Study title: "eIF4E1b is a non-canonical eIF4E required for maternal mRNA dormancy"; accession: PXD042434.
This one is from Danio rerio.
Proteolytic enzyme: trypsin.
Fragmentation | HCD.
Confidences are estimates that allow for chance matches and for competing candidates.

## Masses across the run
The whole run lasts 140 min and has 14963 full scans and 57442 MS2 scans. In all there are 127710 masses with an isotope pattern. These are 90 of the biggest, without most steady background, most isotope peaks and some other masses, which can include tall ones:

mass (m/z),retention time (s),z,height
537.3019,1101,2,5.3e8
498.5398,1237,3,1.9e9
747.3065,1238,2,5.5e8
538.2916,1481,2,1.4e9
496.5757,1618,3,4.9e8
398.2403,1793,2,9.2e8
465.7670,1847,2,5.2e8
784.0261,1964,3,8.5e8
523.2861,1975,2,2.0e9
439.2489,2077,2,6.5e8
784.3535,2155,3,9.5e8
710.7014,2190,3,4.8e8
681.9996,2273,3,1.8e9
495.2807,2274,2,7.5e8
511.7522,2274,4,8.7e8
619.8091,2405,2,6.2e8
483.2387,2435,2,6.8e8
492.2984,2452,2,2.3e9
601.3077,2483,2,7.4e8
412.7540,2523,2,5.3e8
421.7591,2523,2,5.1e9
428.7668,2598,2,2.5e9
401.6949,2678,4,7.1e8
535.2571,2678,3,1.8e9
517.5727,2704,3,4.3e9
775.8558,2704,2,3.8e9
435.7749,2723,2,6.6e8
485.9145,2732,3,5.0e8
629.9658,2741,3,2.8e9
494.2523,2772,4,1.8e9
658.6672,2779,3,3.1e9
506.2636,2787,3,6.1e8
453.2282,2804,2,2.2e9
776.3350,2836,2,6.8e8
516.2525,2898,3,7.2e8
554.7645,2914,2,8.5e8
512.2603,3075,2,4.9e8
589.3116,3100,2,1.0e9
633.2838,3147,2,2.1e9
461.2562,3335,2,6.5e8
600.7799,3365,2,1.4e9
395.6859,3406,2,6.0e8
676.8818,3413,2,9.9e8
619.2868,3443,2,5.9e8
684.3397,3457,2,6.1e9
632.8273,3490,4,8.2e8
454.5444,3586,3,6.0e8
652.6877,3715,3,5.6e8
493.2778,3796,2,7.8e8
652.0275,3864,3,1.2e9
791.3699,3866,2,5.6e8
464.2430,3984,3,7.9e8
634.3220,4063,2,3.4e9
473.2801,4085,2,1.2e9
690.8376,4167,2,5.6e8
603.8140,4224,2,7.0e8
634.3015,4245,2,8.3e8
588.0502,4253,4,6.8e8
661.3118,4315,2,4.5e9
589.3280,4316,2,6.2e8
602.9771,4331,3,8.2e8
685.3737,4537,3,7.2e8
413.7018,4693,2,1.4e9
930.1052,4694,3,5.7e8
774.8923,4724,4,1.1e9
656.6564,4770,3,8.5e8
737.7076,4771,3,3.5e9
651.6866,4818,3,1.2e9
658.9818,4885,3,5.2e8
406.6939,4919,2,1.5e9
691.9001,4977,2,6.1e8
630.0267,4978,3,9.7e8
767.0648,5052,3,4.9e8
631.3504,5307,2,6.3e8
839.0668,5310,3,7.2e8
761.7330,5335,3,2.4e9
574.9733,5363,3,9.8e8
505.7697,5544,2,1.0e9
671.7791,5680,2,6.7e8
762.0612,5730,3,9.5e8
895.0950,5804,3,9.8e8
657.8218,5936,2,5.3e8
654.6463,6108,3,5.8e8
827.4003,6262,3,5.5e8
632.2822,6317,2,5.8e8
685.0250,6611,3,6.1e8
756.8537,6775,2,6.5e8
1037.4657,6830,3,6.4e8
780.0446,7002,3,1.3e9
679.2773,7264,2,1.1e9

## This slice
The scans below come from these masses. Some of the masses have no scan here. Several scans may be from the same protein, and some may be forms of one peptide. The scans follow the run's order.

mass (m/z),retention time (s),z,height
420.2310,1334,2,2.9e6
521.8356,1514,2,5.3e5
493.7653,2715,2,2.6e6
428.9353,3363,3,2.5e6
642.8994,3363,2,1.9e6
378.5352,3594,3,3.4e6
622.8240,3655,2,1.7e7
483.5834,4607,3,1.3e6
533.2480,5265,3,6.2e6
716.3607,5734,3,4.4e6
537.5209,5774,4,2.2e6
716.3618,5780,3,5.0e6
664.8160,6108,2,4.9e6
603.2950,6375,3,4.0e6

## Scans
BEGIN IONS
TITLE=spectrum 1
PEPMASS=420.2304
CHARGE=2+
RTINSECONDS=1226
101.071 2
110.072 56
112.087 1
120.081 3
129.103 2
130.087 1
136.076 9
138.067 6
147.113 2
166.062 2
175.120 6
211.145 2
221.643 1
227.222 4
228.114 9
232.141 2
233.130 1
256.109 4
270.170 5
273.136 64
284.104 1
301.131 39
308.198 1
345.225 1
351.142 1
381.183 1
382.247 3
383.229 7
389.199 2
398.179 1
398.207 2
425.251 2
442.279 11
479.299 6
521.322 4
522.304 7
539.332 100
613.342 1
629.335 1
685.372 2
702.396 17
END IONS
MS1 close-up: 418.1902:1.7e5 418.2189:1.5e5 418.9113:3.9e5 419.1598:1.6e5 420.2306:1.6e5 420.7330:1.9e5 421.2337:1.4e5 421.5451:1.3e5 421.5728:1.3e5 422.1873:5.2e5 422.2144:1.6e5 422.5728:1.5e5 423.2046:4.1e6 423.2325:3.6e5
Match: HYPPLGR
Posterior probability: 99%
Source protein: Elongation factor 1-alpha (eef1a1l3, Q7ZWA1)
Peak labels:
y5 539.332
a2 273.136
imm(H) 110.072
b2 301.131
y6 702.396
y4 442.279
imm(Y) 136.076
y5-NH3 522.304
y1 175.120
y5^2 270.170
y4-NH3 425.251
PL internal 211.145
y2 232.141
y6-NH3 685.372
y3 345.225
b3 398.179
y4^2 221.643
PPL internal 308.198
imm(R-NH3) 112.087

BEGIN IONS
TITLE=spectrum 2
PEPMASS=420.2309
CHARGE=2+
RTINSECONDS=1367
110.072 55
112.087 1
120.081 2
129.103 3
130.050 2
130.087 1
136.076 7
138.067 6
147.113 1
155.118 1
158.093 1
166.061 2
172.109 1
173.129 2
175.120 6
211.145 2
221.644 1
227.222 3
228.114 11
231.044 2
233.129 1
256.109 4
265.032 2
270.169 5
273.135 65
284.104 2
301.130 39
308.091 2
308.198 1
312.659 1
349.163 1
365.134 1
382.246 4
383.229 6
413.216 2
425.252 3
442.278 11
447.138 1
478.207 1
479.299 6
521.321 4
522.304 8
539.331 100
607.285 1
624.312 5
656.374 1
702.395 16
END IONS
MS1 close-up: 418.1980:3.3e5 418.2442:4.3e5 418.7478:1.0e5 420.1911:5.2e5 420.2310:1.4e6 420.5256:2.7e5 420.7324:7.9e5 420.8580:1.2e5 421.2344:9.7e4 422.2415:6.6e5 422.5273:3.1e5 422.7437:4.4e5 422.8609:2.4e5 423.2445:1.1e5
Same precursor as scan 1, but 2 min later. The peaks in common include scan 1's b2, y1, y4, y4^2, y5, y5^2 and y6.
Match: HYPPLGR
Posterior probability: 95%
Source protein: Elongation factor 1-alpha (eef1a1l3, Q7ZWA1)
Peak labels:
y5 539.331
a2 273.135
imm(H) 110.072
b2 301.130
y6 702.395
y4 442.278
y5-NH3 522.304
imm(Y) 136.076
y1 175.120
y5^2 270.169
y4-NH3 425.252
PL internal 211.145
y1-NH3 158.093
PPL internal 308.198
imm(R-NH3) 112.087
y4^2 221.644

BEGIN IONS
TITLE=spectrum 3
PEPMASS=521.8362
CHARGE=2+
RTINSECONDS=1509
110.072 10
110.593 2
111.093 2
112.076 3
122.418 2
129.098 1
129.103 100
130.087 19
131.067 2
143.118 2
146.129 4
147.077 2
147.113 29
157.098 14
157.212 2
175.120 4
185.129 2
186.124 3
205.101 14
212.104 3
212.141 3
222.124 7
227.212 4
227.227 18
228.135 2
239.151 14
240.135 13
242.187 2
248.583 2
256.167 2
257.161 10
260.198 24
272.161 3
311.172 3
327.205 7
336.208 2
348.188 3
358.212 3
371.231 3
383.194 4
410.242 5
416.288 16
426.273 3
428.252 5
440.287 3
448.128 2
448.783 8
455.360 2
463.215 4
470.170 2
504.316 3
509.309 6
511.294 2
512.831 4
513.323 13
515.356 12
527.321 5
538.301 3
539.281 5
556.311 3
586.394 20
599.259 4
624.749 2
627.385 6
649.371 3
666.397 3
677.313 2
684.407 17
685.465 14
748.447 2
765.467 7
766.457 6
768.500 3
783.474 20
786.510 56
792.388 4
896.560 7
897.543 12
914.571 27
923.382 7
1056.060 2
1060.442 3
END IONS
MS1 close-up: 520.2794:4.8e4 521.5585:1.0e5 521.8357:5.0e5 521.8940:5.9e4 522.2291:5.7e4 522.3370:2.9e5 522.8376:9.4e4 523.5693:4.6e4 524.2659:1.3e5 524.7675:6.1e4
Match: KQTVAVGVIK
Posterior probability: 99%
Source protein: Elongation factor 1-alpha (eef1a1l3, Q7ZWA1)
Peak labels:
y1-H2O 129.103
y8 786.510
y1 147.113
y9 914.571
y2 260.198
b8 783.474
y6 586.394
y1-NH3 130.087
b7 684.407
y4 416.288
y7 685.465
b2-H2O 239.151
VG internal 157.098
b2-NH3 240.135
p-NH3^2 513.323
y5 515.356
y9-NH3 897.543
b2 257.161
b9^2 448.783
VAVG internal 327.205
b9 896.560
b8-H2O 765.467
b6 627.385
p-H2O^2 512.831
y8-H2O 768.500
b7-H2O 666.397
TVA internal 272.161
TVAV internal 371.231
b3 358.212
b5-NH3 511.294
VGV internal 256.167
AVG internal 228.135
y2-H2O 242.187

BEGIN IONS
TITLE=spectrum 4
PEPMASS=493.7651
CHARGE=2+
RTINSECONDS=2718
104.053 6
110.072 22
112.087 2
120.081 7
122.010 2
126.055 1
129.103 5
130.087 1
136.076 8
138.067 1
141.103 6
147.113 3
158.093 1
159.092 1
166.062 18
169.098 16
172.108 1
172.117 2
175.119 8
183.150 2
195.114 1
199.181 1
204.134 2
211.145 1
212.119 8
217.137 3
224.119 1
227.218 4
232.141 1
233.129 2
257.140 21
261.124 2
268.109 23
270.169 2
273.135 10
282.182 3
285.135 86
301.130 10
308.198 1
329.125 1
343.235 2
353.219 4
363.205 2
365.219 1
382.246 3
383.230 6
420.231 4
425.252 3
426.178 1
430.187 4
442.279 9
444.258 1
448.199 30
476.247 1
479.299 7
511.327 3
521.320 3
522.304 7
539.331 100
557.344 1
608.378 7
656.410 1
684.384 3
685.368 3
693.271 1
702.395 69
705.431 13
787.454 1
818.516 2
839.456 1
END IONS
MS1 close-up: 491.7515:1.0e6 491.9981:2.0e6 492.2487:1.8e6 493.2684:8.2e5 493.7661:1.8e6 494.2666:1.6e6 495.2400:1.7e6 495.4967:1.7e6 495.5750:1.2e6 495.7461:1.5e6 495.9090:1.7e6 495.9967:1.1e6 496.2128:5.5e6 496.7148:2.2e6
Against scan 2, the neutral mass is about 147.07 Da heavier. Shared peaks include scan 2's y1, y4, y5, y5^2 and y6. Moved by the same mass: scan 2's b2 to 448.199 (b3 here).
Match: FHYPPLGR
Posterior probability: 99%
Source protein: Elongation factor 1-alpha (eef1a1l3, Q7ZWA1)
Peak labels:
y5 539.331
b2 285.135
y6 702.395
b3 448.199
imm(H) 110.072
a2 257.140
HY-CO internal 273.135
HY internal 301.130
y4 442.279
imm(Y) 136.076
y1 175.119
imm(F) 120.081
y5-NH3 522.304
y7^2 420.231
b3-H2O 430.187
y6-NH3 685.368
y4-NH3 425.252
y5^2 270.169
YP-CO internal 233.129
YP internal 261.124
PL-CO internal 183.150
imm(R-NH3) 112.087
PP internal 195.114
PPL internal 308.198
y7 839.456
y1-NH3 158.093
y2 232.141
PL internal 211.145
PPLG internal 365.219

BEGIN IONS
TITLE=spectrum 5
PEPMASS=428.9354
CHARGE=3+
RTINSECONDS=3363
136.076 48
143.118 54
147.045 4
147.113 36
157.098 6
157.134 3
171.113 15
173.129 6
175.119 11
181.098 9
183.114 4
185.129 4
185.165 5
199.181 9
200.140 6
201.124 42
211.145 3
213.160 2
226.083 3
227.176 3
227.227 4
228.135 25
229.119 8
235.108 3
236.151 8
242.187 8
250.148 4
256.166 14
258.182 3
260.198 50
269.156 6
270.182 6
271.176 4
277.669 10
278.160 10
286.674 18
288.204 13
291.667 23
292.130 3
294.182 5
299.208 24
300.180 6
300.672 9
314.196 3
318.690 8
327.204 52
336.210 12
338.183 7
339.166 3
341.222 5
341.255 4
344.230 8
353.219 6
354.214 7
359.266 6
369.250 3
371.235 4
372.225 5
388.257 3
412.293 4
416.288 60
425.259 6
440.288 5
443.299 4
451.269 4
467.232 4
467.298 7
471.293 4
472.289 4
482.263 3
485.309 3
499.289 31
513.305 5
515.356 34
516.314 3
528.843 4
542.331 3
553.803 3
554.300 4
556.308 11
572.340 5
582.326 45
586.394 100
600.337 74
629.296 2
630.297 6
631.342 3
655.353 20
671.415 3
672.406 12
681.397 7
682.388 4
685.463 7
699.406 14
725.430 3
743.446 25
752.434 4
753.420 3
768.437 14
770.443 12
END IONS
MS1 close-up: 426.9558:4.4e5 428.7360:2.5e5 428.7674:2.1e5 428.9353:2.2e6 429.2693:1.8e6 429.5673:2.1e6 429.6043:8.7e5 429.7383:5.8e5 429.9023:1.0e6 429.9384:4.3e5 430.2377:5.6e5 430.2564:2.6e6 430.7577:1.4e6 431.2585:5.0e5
Relative to scan 3, the neutral mass is about 242.13 Da heavier. Shared peaks include scan 3's y1, y2, y4, y5, y6 and y7. Moved by the same mass: scan 3's b2 to 499.289 (b4 here), b3 to 600.337 (b5 here).
Match: DLK[Methyl]QTVAVGVIK
Posterior probability: 85%
Source protein: Elongation factor 1-alpha (eef1a1l3, Q7ZWA1)
Peak labels:
y6 586.394
b5 600.337
y4 416.288
VA-CO internal 143.118
VAVG internal 327.204
y2 260.198
b5-H2O 582.326
a2 201.124
y1 147.113
y5 515.356
b4 499.289
AVG internal 228.135
b5-H2O^2 291.667
VA internal 171.113
b6 699.406
VGV internal 256.166
b7 770.443
b5^2 300.672
b2 229.119
y2-H2O 242.187
K[Methyl]QT-H2O internal 354.214
b6-H2O 681.397
y7 685.463
b3-H2O 353.219
VAV internal 270.182
VG internal 157.098
y3 359.266
a5 572.340
b10^2 513.305
VI-CO internal 185.165
K[Methyl]QT internal 372.225
b4^2 250.148
y10^2 528.843
y3-H2O 341.255
a4 471.293
b7-H2O 752.434
K[Methyl]Q internal 271.176
b7-NH3 753.420
LK[Methyl]QT internal 485.309
a6 671.415
b4-NH3 482.263
VGVI internal 369.250
y5^2 258.182
VI internal 213.160

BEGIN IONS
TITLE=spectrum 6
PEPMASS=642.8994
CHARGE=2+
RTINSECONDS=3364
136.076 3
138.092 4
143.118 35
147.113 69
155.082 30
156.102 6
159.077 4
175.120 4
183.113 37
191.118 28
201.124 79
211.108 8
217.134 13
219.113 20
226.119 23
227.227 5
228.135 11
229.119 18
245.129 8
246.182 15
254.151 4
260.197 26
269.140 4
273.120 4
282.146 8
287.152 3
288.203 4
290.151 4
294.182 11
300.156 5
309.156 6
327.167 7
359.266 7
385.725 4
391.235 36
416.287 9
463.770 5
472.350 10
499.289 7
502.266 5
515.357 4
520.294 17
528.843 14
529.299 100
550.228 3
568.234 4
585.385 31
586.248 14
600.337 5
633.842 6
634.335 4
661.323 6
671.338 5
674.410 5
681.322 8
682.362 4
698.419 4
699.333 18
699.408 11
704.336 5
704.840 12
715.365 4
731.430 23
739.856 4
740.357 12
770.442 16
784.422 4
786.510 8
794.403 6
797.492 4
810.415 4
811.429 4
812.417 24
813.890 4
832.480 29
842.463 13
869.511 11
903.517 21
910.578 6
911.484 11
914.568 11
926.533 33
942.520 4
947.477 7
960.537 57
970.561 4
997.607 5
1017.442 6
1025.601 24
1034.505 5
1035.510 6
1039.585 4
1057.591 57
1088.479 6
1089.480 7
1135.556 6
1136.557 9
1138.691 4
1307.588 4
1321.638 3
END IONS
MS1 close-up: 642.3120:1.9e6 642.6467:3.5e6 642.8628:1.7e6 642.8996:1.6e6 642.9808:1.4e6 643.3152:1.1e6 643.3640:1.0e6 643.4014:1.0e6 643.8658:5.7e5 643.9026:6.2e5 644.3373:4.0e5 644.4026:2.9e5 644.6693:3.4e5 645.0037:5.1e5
The same neutral mass as scan 5, at another charge and at about the same time. Shared peaks include that scan's b6, b7, y1, y2, y3, y4, y5 and y10^2.
Match: DLK[Methyl]QTVAVGVIK
Posterior probability: 90%
Source protein: Elongation factor 1-alpha (eef1a1l3, Q7ZWA1)
Peak labels:
a2 201.124
y1 147.113
b9 926.533
y11^2 585.385
y2 260.197
b10 1025.601
b2 229.119
b7 770.442
y10^2 528.843
AVG internal 228.135
b6 699.408
b8 869.511
y9 914.568
y4 416.287
b2-H2O 211.108
y8 786.510
y3 359.266
b4 499.289
b9^2 463.770
b5 600.337
a10 997.607
y5 515.357
b7^2 385.725
b11 1138.691

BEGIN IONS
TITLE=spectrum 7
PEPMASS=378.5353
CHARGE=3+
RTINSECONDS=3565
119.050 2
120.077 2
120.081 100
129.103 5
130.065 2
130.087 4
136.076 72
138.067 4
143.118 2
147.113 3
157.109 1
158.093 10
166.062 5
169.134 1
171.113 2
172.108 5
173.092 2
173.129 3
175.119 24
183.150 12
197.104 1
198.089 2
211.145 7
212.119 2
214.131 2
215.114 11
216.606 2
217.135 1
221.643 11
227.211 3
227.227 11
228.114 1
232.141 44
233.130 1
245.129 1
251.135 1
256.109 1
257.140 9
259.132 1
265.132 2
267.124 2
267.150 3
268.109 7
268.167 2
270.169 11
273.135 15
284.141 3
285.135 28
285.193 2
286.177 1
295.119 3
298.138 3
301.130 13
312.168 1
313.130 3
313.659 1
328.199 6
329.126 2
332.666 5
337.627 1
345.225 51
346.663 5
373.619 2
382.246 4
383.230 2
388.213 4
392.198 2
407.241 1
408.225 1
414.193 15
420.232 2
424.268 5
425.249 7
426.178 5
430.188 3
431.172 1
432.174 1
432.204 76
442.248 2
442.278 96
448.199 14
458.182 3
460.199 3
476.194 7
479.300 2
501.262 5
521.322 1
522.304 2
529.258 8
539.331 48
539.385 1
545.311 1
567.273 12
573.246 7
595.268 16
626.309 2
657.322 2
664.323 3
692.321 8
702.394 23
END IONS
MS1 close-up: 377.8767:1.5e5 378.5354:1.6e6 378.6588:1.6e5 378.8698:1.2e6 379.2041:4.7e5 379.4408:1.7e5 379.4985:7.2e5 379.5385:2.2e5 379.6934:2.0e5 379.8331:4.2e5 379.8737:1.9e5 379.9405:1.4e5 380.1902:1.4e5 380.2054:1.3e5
Compared with scan 4, this peptide measures about 147.07 Da heavier. The peaks in common include that scan's y1, y2, y4, y5, y5^2, y6 and y7^2. Moved by the same mass: scan 4's b2 to 432.204 (b3 here), b3 to 595.268 (b4 here).
Match: FFHYPPLGR
Posterior probability: 99%
Source protein: Elongation factor 1-alpha (eef1a1l3, Q7ZWA1)
Peak labels:
imm(F) 120.081
y4 442.278
b3 432.204
imm(Y) 136.076
y3 345.225
y5 539.331
y2 232.141
FH internal 285.135
y1 175.119
y6 702.394
b4 595.268
b3-H2O 414.193
HY-CO internal 273.135
FHY internal 448.199
HY internal 301.130
PL-CO internal 183.150
a4 567.273
y5^2 270.169
y4^2 221.643
y2-NH3 215.114
y1-NH3 158.093
FH-CO internal 257.140
b5 692.321
PL internal 211.145
y4-NH3 425.249
y3-NH3 328.199
y4-H2O 424.268
b5^2 346.663
b4^2 298.138
a2 267.150
a5 664.323
y5-NH3 522.304
LG-CO internal 143.118
y7^2 420.232
LG internal 171.113
PLG internal 268.167
y2-H2O 214.131
b3^2 216.606
y1-H2O 157.109

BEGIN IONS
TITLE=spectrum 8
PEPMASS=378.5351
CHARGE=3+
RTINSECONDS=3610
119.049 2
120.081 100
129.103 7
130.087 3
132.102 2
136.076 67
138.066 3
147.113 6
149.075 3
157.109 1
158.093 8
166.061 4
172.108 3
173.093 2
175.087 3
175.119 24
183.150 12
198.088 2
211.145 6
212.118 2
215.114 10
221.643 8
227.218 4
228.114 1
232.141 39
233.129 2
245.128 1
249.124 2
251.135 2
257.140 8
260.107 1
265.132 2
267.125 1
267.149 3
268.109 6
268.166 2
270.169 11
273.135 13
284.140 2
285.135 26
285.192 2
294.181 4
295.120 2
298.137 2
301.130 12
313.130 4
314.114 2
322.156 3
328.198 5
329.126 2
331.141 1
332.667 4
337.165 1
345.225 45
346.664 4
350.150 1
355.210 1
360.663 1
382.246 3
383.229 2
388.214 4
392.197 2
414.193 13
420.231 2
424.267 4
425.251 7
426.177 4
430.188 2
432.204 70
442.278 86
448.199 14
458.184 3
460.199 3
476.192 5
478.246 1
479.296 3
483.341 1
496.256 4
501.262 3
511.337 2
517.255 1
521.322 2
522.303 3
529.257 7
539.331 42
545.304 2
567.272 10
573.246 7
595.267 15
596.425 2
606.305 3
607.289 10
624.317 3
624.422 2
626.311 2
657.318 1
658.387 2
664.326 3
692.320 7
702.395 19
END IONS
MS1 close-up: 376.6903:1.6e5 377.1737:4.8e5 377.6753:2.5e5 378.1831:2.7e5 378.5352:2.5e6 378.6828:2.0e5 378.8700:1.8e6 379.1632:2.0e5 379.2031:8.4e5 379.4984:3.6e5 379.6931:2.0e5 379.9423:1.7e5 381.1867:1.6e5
Same precursor as scan 7. Recurring here: that scan's y2, y3, y4, y4^2, y5, y5^2, y6 and y7^2.
Match: FFHYPPLGR
Posterior probability: 99%
Source protein: Elongation factor 1-alpha (eef1a1l3, Q7ZWA1)
Peak labels:
imm(F) 120.081
y4 442.278
b3 432.204
imm(Y) 136.076
y3 345.225
y5 539.331
y2 232.141
FH internal 285.135
y1 175.119
y6 702.395
b4 595.267
FHY internal 448.199
b3-H2O 414.193
HY-CO internal 273.135
PL-CO internal 183.150
HY internal 301.130
y5^2 270.169
a4 567.272
y2-NH3 215.114
FH-CO internal 257.140
y4^2 221.643
y1-NH3 158.093
y4-NH3 425.251
b5 692.320
PL internal 211.145
y3-NH3 328.198
y4-H2O 424.267
b5^2 346.664
a5 664.326
a2 267.149
y5-NH3 522.303
y7^2 420.231
PLG internal 268.166
b4^2 298.137
y1-H2O 157.109

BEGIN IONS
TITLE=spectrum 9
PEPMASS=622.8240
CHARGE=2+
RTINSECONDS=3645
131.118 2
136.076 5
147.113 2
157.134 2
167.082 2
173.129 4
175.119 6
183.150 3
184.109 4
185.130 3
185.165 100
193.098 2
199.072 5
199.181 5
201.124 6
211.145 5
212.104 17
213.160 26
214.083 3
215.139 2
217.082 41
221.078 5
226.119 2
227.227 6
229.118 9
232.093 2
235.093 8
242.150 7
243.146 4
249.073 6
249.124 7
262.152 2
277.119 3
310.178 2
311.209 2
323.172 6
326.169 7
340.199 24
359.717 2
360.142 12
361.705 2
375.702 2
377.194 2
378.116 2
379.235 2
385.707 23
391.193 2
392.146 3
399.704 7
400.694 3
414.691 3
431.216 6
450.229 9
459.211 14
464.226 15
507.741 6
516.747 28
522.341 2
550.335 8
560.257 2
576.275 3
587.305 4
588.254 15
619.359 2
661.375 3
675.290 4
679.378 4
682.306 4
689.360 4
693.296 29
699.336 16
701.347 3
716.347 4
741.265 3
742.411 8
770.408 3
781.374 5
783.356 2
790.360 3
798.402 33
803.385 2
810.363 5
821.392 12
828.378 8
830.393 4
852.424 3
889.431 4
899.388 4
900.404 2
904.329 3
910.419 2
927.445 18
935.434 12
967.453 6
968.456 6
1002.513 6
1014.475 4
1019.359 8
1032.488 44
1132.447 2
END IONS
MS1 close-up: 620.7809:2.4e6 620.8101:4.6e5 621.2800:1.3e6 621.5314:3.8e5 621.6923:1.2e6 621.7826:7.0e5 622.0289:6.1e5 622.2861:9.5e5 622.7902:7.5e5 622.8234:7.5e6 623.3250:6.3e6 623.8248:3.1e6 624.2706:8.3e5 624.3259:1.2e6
Match: LVPNKPLC[+45.9877]VES
Posterior probability: 55%
Could also be: LVPNKPC[+45.9877]LVES (confidence 20%)
These differ by one swap of neighbours.
Source protein: Elongation factor 1-alpha (eef1a1l3, Q7ZWA1), if the peptide is right
Peak labels for the leading candidate:
a2 185.165
y9 1032.488
y2-H2O 217.082
y6 693.296
y9^2 516.747
b2 213.160
PNK internal 340.199
PN internal 212.104
PNKPLC[+45.9877] internal 699.336
PLC[+45.9877]VE internal 588.254
PLC[+45.9877]V internal 459.211
y8 935.434
PLC[+45.9877] internal 360.142
y7 821.392
VE internal 229.118
PNKPL internal 550.335
y2 235.093
y9-H2O^2 507.741
C[+45.9877]V internal 249.073
VE-CO internal 201.124
PL internal 211.145
C[+45.9877]V-CO internal 221.078
y9-H2O 1014.475
PN-CO internal 184.109
y6-H2O 675.290
NK internal 243.146
PL-CO internal 183.150
C[+45.9877]VE internal 378.116
y7-H2O 803.385

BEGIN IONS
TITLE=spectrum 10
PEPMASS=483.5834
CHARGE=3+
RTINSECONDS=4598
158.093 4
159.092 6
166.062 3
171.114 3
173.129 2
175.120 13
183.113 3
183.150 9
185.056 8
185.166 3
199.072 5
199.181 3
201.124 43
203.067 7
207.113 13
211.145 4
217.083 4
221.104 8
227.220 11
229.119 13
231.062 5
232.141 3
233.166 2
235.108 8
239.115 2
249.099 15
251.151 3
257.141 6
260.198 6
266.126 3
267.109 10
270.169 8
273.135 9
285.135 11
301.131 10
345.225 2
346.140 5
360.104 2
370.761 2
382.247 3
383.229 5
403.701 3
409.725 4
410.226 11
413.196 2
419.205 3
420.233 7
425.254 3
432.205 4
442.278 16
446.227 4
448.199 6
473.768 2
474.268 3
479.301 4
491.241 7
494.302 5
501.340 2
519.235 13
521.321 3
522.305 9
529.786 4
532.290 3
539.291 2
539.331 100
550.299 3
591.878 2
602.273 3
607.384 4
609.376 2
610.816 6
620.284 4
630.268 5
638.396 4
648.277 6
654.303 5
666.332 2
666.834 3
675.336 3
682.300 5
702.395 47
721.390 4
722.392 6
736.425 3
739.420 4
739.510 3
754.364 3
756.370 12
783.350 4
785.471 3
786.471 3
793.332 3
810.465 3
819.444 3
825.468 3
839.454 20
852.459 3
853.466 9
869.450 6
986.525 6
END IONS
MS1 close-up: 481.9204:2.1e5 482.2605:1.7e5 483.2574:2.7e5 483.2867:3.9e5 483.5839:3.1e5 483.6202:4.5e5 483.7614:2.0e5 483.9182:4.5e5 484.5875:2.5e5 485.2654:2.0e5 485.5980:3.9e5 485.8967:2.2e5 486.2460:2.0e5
Against scan 7, the neutral mass is about 315.14 Da heavier. The peaks in common include that scan's y1, y2, y3, y4, y5, y5^2, y6 and y7^2.
Match: VESFFHYPPLGR
Posterior probability: 99%
Source protein: Elongation factor 1-alpha (eef1a1l3, Q7ZWA1)
Peak labels:
y5 539.331
y6 702.395
a2 201.124
y7 839.454
y4 442.278
b2 229.119
SF-CO internal 207.113
y1 175.120
SFFH internal 519.235
FH internal 285.135
HY internal 301.131
y5-NH3 522.305
HY-CO internal 273.135
PL-CO internal 183.150
SF internal 235.108
y5^2 270.169
y7^2 420.233
FH-CO internal 257.141
y10^2 610.816
y8 986.525
FHY internal 448.199
ES-H2O internal 199.072
ES internal 217.083
y1-NH3 158.093
FFH internal 432.205
PL internal 211.145
y2 232.141
y11^2 675.336
y4-NH3 425.254
y11-H2O^2+i 666.834
LG internal 171.114
y3 345.225
y11-H2O^2 666.332

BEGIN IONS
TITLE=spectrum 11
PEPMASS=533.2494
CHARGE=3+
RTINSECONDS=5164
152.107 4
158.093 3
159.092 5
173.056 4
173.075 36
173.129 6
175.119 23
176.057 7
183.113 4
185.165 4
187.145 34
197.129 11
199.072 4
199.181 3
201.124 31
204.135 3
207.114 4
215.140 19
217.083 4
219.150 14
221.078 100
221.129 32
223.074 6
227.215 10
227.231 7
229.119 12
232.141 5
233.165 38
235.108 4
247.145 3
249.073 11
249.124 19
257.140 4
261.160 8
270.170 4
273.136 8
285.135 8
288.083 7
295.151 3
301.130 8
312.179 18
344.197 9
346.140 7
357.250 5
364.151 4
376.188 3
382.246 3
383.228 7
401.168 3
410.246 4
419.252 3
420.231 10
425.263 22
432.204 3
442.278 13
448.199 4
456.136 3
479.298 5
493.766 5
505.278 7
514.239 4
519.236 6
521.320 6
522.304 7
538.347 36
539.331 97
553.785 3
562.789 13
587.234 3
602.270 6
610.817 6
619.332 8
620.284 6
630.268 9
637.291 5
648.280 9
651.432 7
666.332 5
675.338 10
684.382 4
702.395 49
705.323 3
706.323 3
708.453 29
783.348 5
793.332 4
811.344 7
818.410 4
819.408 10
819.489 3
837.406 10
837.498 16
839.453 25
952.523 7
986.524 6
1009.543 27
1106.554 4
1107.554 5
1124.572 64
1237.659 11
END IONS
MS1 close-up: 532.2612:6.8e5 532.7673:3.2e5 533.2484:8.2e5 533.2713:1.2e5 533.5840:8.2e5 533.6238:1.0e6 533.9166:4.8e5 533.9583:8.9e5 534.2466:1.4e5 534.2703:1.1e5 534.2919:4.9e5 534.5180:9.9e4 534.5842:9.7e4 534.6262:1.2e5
Against scan 10, the neutral mass is about 149.00 Da heavier. Recurring here: scan 10's y5, y5^2, y6, y7, y7^2, y8, y10^2 and y11^2.
Match: C[+45.9877]VESFFHYPPLGR
Posterior probability: 90%
Source protein: Elongation factor 1-alpha (eef1a1l3, Q7ZWA1)
Peak labels:
a2 221.078
y5 539.331
y6 702.395
y7 839.453
y1 175.119
y4 442.278
b2 249.073
y11^2 675.338
y7^2 420.231
y5-NH3 522.304
ESF-H2O internal 346.140
y8 986.524
y10^2 610.817
SFFH internal 519.236
y11-H2O^2 666.332
y2 232.141
y8^2 493.766
ESF internal 364.151
y5^2 270.170
FHY internal 448.199
y1-NH3 158.093
FFH internal 432.204

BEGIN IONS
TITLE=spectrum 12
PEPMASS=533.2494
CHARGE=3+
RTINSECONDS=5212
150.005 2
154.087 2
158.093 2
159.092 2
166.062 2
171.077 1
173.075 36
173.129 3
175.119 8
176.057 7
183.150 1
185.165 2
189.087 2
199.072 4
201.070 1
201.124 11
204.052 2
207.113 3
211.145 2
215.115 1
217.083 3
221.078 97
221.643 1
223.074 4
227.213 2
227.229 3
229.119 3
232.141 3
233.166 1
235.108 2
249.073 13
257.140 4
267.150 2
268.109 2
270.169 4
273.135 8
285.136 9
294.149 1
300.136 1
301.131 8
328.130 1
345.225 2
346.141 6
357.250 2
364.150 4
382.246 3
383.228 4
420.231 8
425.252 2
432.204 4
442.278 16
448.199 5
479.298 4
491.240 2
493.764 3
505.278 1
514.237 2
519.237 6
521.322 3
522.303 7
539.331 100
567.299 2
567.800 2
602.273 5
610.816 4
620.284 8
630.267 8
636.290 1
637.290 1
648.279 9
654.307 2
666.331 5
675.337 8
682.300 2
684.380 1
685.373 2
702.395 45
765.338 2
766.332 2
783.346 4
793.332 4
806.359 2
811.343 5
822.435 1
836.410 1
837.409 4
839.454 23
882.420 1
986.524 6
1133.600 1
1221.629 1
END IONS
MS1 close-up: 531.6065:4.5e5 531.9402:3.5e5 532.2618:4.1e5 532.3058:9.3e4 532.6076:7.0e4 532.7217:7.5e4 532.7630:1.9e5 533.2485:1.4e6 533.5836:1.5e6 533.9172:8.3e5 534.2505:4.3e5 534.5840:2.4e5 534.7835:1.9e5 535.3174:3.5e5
The same precursor as scan 11. Recurring here: scan 11's y5^2, y6, y7, y7^2, y8, y8^2, y10^2 and y11^2.
Match: C[+45.9877]VESFFHYPPLGR
Posterior probability: 90%
Source protein: Elongation factor 1-alpha (eef1a1l3, Q7ZWA1)
Peak labels:
y5 539.331
a2 221.078
y6 702.395
y7 839.454
y4 442.278
b2 249.073
VE-CO internal 201.124
FH internal 285.136
HY-CO internal 273.135
y7^2 420.231
HY internal 301.131
y11^2 675.337
y1 175.119
y5-NH3 522.303
ESF-H2O internal 346.141
y8 986.524
SFFH internal 519.237
y11-H2O^2 666.331
FHY internal 448.199
FFH internal 432.204
ES-H2O internal 199.072
FH-CO internal 257.140
ESF internal 364.150
y10^2 610.816
y5^2 270.169
y2 232.141
y8^2 493.764
ES internal 217.083
SF-CO internal 207.113
VE internal 229.119
y1-NH3 158.093
SF internal 235.108
y4-NH3 425.252
y3 345.225
PL internal 211.145
y6-NH3 685.373
ES-CO internal 189.087
y9^2 567.299
y9 1133.600
y4^2 221.643
PL-CO internal 183.150
y2-NH3 215.115
y7-NH3 822.435

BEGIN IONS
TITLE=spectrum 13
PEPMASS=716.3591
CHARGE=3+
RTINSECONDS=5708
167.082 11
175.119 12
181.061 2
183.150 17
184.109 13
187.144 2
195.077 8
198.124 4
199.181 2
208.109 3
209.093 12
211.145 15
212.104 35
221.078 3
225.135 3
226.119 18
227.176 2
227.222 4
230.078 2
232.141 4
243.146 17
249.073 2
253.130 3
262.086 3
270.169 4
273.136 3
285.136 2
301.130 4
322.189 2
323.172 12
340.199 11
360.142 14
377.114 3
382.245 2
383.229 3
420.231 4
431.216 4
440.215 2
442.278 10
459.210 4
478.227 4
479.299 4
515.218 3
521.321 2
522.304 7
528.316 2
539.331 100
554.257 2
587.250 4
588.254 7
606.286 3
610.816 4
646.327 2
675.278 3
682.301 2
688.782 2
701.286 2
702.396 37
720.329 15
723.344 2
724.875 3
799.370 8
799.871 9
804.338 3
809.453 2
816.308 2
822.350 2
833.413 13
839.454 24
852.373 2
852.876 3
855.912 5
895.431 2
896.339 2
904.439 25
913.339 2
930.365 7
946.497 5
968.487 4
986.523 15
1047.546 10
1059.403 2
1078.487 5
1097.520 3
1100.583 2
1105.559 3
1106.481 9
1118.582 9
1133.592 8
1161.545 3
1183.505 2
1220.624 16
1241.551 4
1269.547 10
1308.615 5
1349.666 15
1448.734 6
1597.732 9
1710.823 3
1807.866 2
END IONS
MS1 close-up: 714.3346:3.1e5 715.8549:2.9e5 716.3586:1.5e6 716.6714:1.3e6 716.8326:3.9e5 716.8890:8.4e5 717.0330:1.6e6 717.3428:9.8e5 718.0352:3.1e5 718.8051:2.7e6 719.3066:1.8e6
Relative to scan 11, the neutral mass is about 549.33 Da heavier. Shared peaks include that scan's y4, y5, y5^2, y6, y7, y7^2, y8 and y10^2.
Match: PNKPLC[+45.9877]VESFFHYPPLGR
Posterior probability: 90%
Source protein: Elongation factor 1-alpha (eef1a1l3, Q7ZWA1)
Peak labels:
y5 539.331
y6 702.396
b2 212.104
y15^2 904.439
y7 839.454
NK internal 243.146
PL-CO internal 183.150
y10 1220.624
y8 986.523
y11 1349.666
PL internal 211.145
PLC[+45.9877] internal 360.142
a2 184.109
b3-NH3 323.172
y1 175.119
b3 340.199
y4 442.278
y13 1597.732
y13^2+i 799.871
b2-NH3 195.077
y9 1133.592
y13^2 799.370
y5-NH3 522.304
PLC[+45.9877]VE internal 588.254
y12 1448.734
y14^2 855.912
b11 1308.615
PLC[+45.9877]V internal 459.210
y7^2 420.231
y2 232.141
HY internal 301.130
y16^2 968.487
y5^2 270.169
y10^2 610.816
C[+45.9877]V-CO internal 221.078
HY-CO internal 273.136
y12^2 724.875
b10 1161.545
y14 1710.823
b12^2 723.344
b3-H2O 322.189
FH internal 285.136
C[+45.9877]V internal 249.073
y15-H2O^2 895.431
y15 1807.866
b6-NH3 682.301

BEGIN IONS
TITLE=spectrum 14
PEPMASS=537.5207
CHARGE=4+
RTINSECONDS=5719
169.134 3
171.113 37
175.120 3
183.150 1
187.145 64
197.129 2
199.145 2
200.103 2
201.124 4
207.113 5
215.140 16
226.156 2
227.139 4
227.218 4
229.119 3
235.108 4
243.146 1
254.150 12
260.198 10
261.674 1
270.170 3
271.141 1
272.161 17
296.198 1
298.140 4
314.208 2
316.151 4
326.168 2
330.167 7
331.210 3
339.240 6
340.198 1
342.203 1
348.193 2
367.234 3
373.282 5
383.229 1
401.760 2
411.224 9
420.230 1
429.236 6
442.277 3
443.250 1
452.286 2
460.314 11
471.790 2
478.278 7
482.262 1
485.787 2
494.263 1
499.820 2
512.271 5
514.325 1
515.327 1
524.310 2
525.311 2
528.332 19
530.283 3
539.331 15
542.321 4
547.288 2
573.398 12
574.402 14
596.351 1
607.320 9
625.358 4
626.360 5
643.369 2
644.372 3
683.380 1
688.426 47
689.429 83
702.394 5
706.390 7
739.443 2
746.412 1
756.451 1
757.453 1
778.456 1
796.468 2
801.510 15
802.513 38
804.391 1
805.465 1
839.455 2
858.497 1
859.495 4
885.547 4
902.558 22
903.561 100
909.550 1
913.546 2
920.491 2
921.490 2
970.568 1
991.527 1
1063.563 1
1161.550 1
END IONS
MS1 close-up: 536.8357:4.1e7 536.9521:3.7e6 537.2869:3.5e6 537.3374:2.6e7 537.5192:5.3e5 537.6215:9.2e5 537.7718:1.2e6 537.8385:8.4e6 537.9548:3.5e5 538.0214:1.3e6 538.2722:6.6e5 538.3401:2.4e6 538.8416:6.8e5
Match: PNKPLC[+45.9877]VESFFHYPPLGR
Posterior probability: 45%
Source protein: Elongation factor 1-alpha (eef1a1l3, Q7ZWA1), if the peptide is right
Peak labels:
y5 539.331
y6 702.394
y5^2 270.170
y1 175.120
y4 442.277
y7 839.455
y7^2 420.230
b3 340.198
b10 1161.550

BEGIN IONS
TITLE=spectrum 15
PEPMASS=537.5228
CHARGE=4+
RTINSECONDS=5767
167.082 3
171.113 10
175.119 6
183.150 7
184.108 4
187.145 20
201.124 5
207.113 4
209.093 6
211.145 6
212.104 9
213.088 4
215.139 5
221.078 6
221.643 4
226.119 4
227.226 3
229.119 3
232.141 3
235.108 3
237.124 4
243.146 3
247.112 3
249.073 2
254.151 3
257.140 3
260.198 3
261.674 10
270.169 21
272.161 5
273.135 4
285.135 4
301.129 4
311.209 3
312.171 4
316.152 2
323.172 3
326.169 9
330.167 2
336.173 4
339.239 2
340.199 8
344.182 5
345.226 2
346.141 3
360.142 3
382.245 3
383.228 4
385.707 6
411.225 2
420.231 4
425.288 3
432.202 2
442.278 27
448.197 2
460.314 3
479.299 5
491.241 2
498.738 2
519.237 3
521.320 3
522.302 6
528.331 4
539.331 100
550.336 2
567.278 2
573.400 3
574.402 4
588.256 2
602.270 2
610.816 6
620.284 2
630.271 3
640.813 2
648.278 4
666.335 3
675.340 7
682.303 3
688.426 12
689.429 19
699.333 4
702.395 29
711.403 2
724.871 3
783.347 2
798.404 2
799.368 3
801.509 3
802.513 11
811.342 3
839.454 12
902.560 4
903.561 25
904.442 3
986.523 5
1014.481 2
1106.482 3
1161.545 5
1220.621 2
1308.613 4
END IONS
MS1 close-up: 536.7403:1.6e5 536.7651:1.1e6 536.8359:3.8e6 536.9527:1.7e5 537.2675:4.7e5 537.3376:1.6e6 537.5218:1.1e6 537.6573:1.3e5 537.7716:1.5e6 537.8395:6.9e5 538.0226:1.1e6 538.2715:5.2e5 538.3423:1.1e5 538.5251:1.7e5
The same neutral mass as scan 13, in a different charge state. Shared peaks include scan 13's y7, y7^2, y8, y10, y10^2, y12^2, y13^2 and y15^2.
Match: PNKPLC[+45.9877]VESFFHYPPLGR
Posterior probability: 90%
Source protein: Elongation factor 1-alpha (eef1a1l3, Q7ZWA1)
Peak labels:
y5 539.331
y6 702.395
y4 442.278
y5^2 270.169
y7 839.454
LG internal 171.113
b2 212.104
b3 340.199
PL-CO internal 183.150
y11^2 675.340
PL internal 211.145
y1 175.119
C[+45.9877]V-CO internal 221.078
y10^2 610.816
y5-NH3 522.302
y8 986.523
b10 1161.545
VE-CO internal 201.124
y4^2 221.643
y7^2 420.231
b6 699.333
b11 1308.613
HY internal 301.129
HY-CO internal 273.135
SF-CO internal 207.113
FH internal 285.135
a2 184.108
NK internal 243.146
b3-NH3 323.172
FH-CO internal 257.140
VE internal 229.119
PLC[+45.9877] internal 360.142
SFFH internal 519.237
y12^2 724.871
y13^2 799.368
b6-NH3 682.303
y11-H2O^2 666.335
SF internal 235.108
y15^2 904.442
y2 232.141
C[+45.9877]V internal 249.073
FHY internal 448.197
y3 345.226
FFH internal 432.202
b9 1014.481
PLC[+45.9877]VE internal 588.256
y10 1220.621
VES internal 316.152
b9-H2O^2 498.738
KPL internal 339.239
b5 550.336
b7 798.404

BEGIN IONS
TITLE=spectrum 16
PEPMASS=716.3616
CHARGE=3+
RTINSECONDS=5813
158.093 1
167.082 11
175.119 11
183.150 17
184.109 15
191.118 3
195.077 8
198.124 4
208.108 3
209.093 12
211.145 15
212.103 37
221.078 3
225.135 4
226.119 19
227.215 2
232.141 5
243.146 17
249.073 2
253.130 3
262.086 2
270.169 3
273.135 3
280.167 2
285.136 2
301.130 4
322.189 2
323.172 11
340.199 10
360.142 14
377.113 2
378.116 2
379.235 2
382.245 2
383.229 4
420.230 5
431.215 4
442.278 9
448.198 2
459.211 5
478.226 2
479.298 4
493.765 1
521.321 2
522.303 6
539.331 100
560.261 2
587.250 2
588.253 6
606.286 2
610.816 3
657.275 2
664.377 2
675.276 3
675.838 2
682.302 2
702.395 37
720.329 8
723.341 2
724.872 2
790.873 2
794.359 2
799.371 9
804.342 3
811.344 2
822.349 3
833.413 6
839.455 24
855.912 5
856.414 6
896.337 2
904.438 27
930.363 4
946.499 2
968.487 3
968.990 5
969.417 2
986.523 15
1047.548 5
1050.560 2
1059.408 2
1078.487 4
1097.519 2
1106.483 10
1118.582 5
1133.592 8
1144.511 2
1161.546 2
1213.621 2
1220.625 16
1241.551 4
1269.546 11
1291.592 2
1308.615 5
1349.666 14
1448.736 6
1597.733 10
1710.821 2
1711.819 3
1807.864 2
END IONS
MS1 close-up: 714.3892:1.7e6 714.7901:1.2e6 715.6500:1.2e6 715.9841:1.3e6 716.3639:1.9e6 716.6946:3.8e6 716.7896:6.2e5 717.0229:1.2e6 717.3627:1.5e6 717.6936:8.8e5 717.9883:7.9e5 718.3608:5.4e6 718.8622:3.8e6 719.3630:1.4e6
The same neutral mass as scan 15, at another charge. The peaks in common include that scan's y7, y7^2, y8, y10, y10^2, y12^2, y13^2 and y15^2.
Match: PNKPLC[+45.9877]VESFFHYPPLGR
Posterior probability: 90%
Source protein: Elongation factor 1-alpha (eef1a1l3, Q7ZWA1)
Peak labels:
y5 539.331
y6 702.395
b2 212.103
y15^2 904.438
y7 839.455
PL-CO internal 183.150
NK internal 243.146
y10 1220.625
y8 986.523
a2 184.109
PL internal 211.145
y11 1349.666
PLC[+45.9877] internal 360.142
b3-NH3 323.172
y1 175.119
b3 340.199
y13 1597.733
y4 442.278
y13^2 799.371
y9 1133.592
b2-NH3 195.077
y14^2+i 856.414
PLC[+45.9877]VE internal 588.253
y12 1448.736
y5-NH3 522.303
y14^2 855.912
b11 1308.615
PLC[+45.9877]V internal 459.211
y16^2+i 968.990
y7^2 420.230
y2 232.141
HY internal 301.130
y16^2 968.487
HY-CO internal 273.135
y10^2 610.816
y5^2 270.169
C[+45.9877]V-CO internal 221.078
y14+i 1711.819
FH internal 285.136
b12^2 723.341
b10 1161.546
y14 1710.821
y12^2 724.872
b3-H2O 322.189
b11-NH3 1291.592
y15 1807.864
C[+45.9877]V internal 249.073
C[+45.9877]VE internal 378.116
b6-NH3 682.302
b10-NH3 1144.511
FHY internal 448.198
y8^2 493.765
y1-NH3 158.093

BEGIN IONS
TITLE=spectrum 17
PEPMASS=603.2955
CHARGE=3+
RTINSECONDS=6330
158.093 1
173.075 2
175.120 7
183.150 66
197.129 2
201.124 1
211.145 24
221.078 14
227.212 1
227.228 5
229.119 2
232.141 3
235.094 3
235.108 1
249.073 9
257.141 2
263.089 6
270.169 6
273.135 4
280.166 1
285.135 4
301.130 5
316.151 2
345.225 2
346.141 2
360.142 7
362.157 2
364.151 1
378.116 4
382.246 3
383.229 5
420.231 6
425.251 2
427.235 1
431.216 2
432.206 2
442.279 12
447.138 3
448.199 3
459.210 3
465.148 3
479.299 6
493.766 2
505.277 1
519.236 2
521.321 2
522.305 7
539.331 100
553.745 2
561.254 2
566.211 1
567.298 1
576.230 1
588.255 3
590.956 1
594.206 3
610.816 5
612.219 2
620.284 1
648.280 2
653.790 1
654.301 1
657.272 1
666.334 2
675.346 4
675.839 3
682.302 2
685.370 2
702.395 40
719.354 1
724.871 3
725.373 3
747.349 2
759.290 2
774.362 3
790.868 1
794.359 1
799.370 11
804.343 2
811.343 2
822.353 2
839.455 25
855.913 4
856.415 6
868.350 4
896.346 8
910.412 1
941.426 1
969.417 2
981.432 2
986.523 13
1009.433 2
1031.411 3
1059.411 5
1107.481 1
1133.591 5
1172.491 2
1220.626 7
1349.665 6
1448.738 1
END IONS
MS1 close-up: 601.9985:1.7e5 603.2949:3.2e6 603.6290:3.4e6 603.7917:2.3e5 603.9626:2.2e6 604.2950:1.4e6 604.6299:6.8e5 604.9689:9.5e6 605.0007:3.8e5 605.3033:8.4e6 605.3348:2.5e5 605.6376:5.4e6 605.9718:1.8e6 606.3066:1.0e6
Against scan 11, this peptide measures about 210.14 Da heavier. Recurring here: scan 11's y5, y5^2, y6, y7, y7^2, y8, y8^2 and y10^2. Moved by the same mass: that scan's b2 to 459.210 (b4 here).
Match: PLC[+45.9877]VESFFHYPPLGR
Posterior probability: 90%
Source protein: Elongation factor 1-alpha (eef1a1l3, Q7ZWA1)
Peak labels:
y5 539.331
a2 183.150
y6 702.395
y7 839.455
b2 211.145
C[+45.9877]V-CO internal 221.078
y8 986.523
y4 442.279
y13^2 799.370
C[+45.9877]V internal 249.073
b3 360.142
y1 175.120
y10 1220.626
y5-NH3 522.305
y11 1349.665
y5^2 270.169
y14^2+i 856.415
LC[+45.9877] internal 263.089
y7^2 420.231
HY internal 301.130
y10^2 610.816
y9 1133.591
C[+45.9877]VE internal 378.116
y14^2 855.913
HY-CO internal 273.135
FH internal 285.135
b5 588.255
y12^2+i 725.373
y12^2 724.871
y2 232.141
LC[+45.9877]-CO internal 235.094
FHY internal 448.199
C[+45.9877]VES internal 465.148
b4 459.210
b8 969.417
b9^2 553.745
VE internal 229.119
b7-H2O 804.343
b7 822.353
SFFH internal 519.236
FH-CO internal 257.141
y6-NH3 685.370
y4-NH3 425.251
ESF-H2O internal 346.141
y8^2 493.766
y11-H2O^2 666.334
a4 431.216
y3 345.225
FFH internal 432.206
LC[+45.9877]V internal 362.157
VES internal 316.151
ESF internal 364.151
y9^2 567.298
y1-NH3 158.093
VE-CO internal 201.124
SF internal 235.108
y12 1448.738
a8 941.426
a7 794.359
b6-H2O 657.272

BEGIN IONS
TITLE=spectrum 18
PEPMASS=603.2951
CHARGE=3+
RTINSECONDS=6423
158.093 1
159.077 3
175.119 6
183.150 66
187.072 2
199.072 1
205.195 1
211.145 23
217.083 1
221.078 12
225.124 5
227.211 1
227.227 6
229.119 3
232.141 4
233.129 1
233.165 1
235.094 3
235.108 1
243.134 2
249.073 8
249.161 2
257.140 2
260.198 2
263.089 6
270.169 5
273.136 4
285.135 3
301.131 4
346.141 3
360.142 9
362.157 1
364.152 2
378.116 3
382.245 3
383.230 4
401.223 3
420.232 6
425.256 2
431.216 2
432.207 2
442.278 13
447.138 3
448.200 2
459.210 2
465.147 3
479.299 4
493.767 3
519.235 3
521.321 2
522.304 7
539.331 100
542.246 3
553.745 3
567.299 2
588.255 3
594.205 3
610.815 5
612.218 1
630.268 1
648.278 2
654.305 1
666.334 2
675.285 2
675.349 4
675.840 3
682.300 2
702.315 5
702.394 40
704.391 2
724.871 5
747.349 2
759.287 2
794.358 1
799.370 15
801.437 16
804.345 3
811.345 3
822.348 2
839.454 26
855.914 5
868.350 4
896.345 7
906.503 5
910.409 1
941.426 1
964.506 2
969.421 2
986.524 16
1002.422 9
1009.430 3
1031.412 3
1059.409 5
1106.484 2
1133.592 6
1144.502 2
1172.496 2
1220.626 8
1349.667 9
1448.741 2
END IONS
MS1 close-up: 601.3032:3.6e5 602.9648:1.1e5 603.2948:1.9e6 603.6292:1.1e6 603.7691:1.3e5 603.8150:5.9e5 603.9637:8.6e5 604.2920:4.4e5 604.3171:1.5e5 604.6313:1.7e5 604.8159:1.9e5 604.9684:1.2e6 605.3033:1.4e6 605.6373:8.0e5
Same precursor as scan 17, but 2 min later. Shared peaks include scan 17's y9^2, y10, y10^2, y11, y12, y12^2, y13^2 and y14^2.
Match: PLC[+45.9877]VESFFHYPPLGR
Posterior probability: 90%
Source protein: Elongation factor 1-alpha (eef1a1l3, Q7ZWA1)
Peak labels:
y5 539.331
a2 183.150
y6 702.394
y7 839.454
b2 211.145
y8 986.524
y13^2 799.370
y4 442.278
C[+45.9877]V-CO internal 221.078
b3 360.142
y11 1349.667
C[+45.9877]V internal 249.073
y10 1220.626
y5-NH3 522.304
y1 175.119
y9 1133.592
y7^2 420.232
LC[+45.9877] internal 263.089
y10^2 610.815
y5^2 270.169
y14^2 855.914
y12^2 724.871
HY internal 301.131
HY-CO internal 273.136
y2 232.141
C[+45.9877]VE internal 378.116
LC[+45.9877]-CO internal 235.094
FH internal 285.135
VE internal 229.119
b7-H2O 804.345
b5 588.255
b9^2 553.745
SFFH internal 519.235
ESF-H2O internal 346.141
y8^2 493.767
C[+45.9877]VES internal 465.147
FH-CO internal 257.140
b8 969.421
b4 459.210
b7 822.348
FHY internal 448.200
b6 675.285
a4 431.216
b9 1106.484
y9^2 567.299
y4-NH3 425.256
y11-H2O^2 666.334
y12 1448.741
ESF internal 364.152
FFH internal 432.207
a7 794.358
y1-NH3 158.093
a8 941.426
ES internal 217.083
ES-H2O internal 199.072
LC[+45.9877]V internal 362.157
SF internal 235.108

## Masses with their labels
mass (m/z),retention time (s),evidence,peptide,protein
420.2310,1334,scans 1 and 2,HYPPLGR,eef1a1l3
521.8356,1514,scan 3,KQTVAVGVIK,eef1a1l3
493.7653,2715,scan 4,FHYPPLGR,eef1a1l3
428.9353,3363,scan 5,DLK[Methyl]QTVAVGVIK,eef1a1l3
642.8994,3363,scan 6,DLK[Methyl]QTVAVGVIK,eef1a1l3
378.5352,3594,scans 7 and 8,FFHYPPLGR,eef1a1l3
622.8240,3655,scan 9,LVPNKPLC[+45.9877]VES (uncertain),"eef1a1l3, if the peptide is right"
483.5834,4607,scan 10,VESFFHYPPLGR,eef1a1l3
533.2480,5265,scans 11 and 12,C[+45.9877]VESFFHYPPLGR,eef1a1l3
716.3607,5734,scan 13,PNKPLC[+45.9877]VESFFHYPPLGR,eef1a1l3
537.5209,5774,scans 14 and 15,PNKPLC[+45.9877]VESFFHYPPLGR,eef1a1l3
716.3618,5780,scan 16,PNKPLC[+45.9877]VESFFHYPPLGR,eef1a1l3
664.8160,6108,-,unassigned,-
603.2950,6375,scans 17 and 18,PLC[+45.9877]VESFFHYPPLGR,eef1a1l3

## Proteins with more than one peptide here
- Scans 1, 2, 3, 4, 5, 6, 7, 8, 10, 11, 12, 13, 15, 16, 17 and 18: 9 peptides of Elongation factor 1-alpha (eef1a1l3, Q7ZWA1). These scans cover residues 431-448 and 453-464 of its 483 residues. Scans 9 and 14 may belong here too.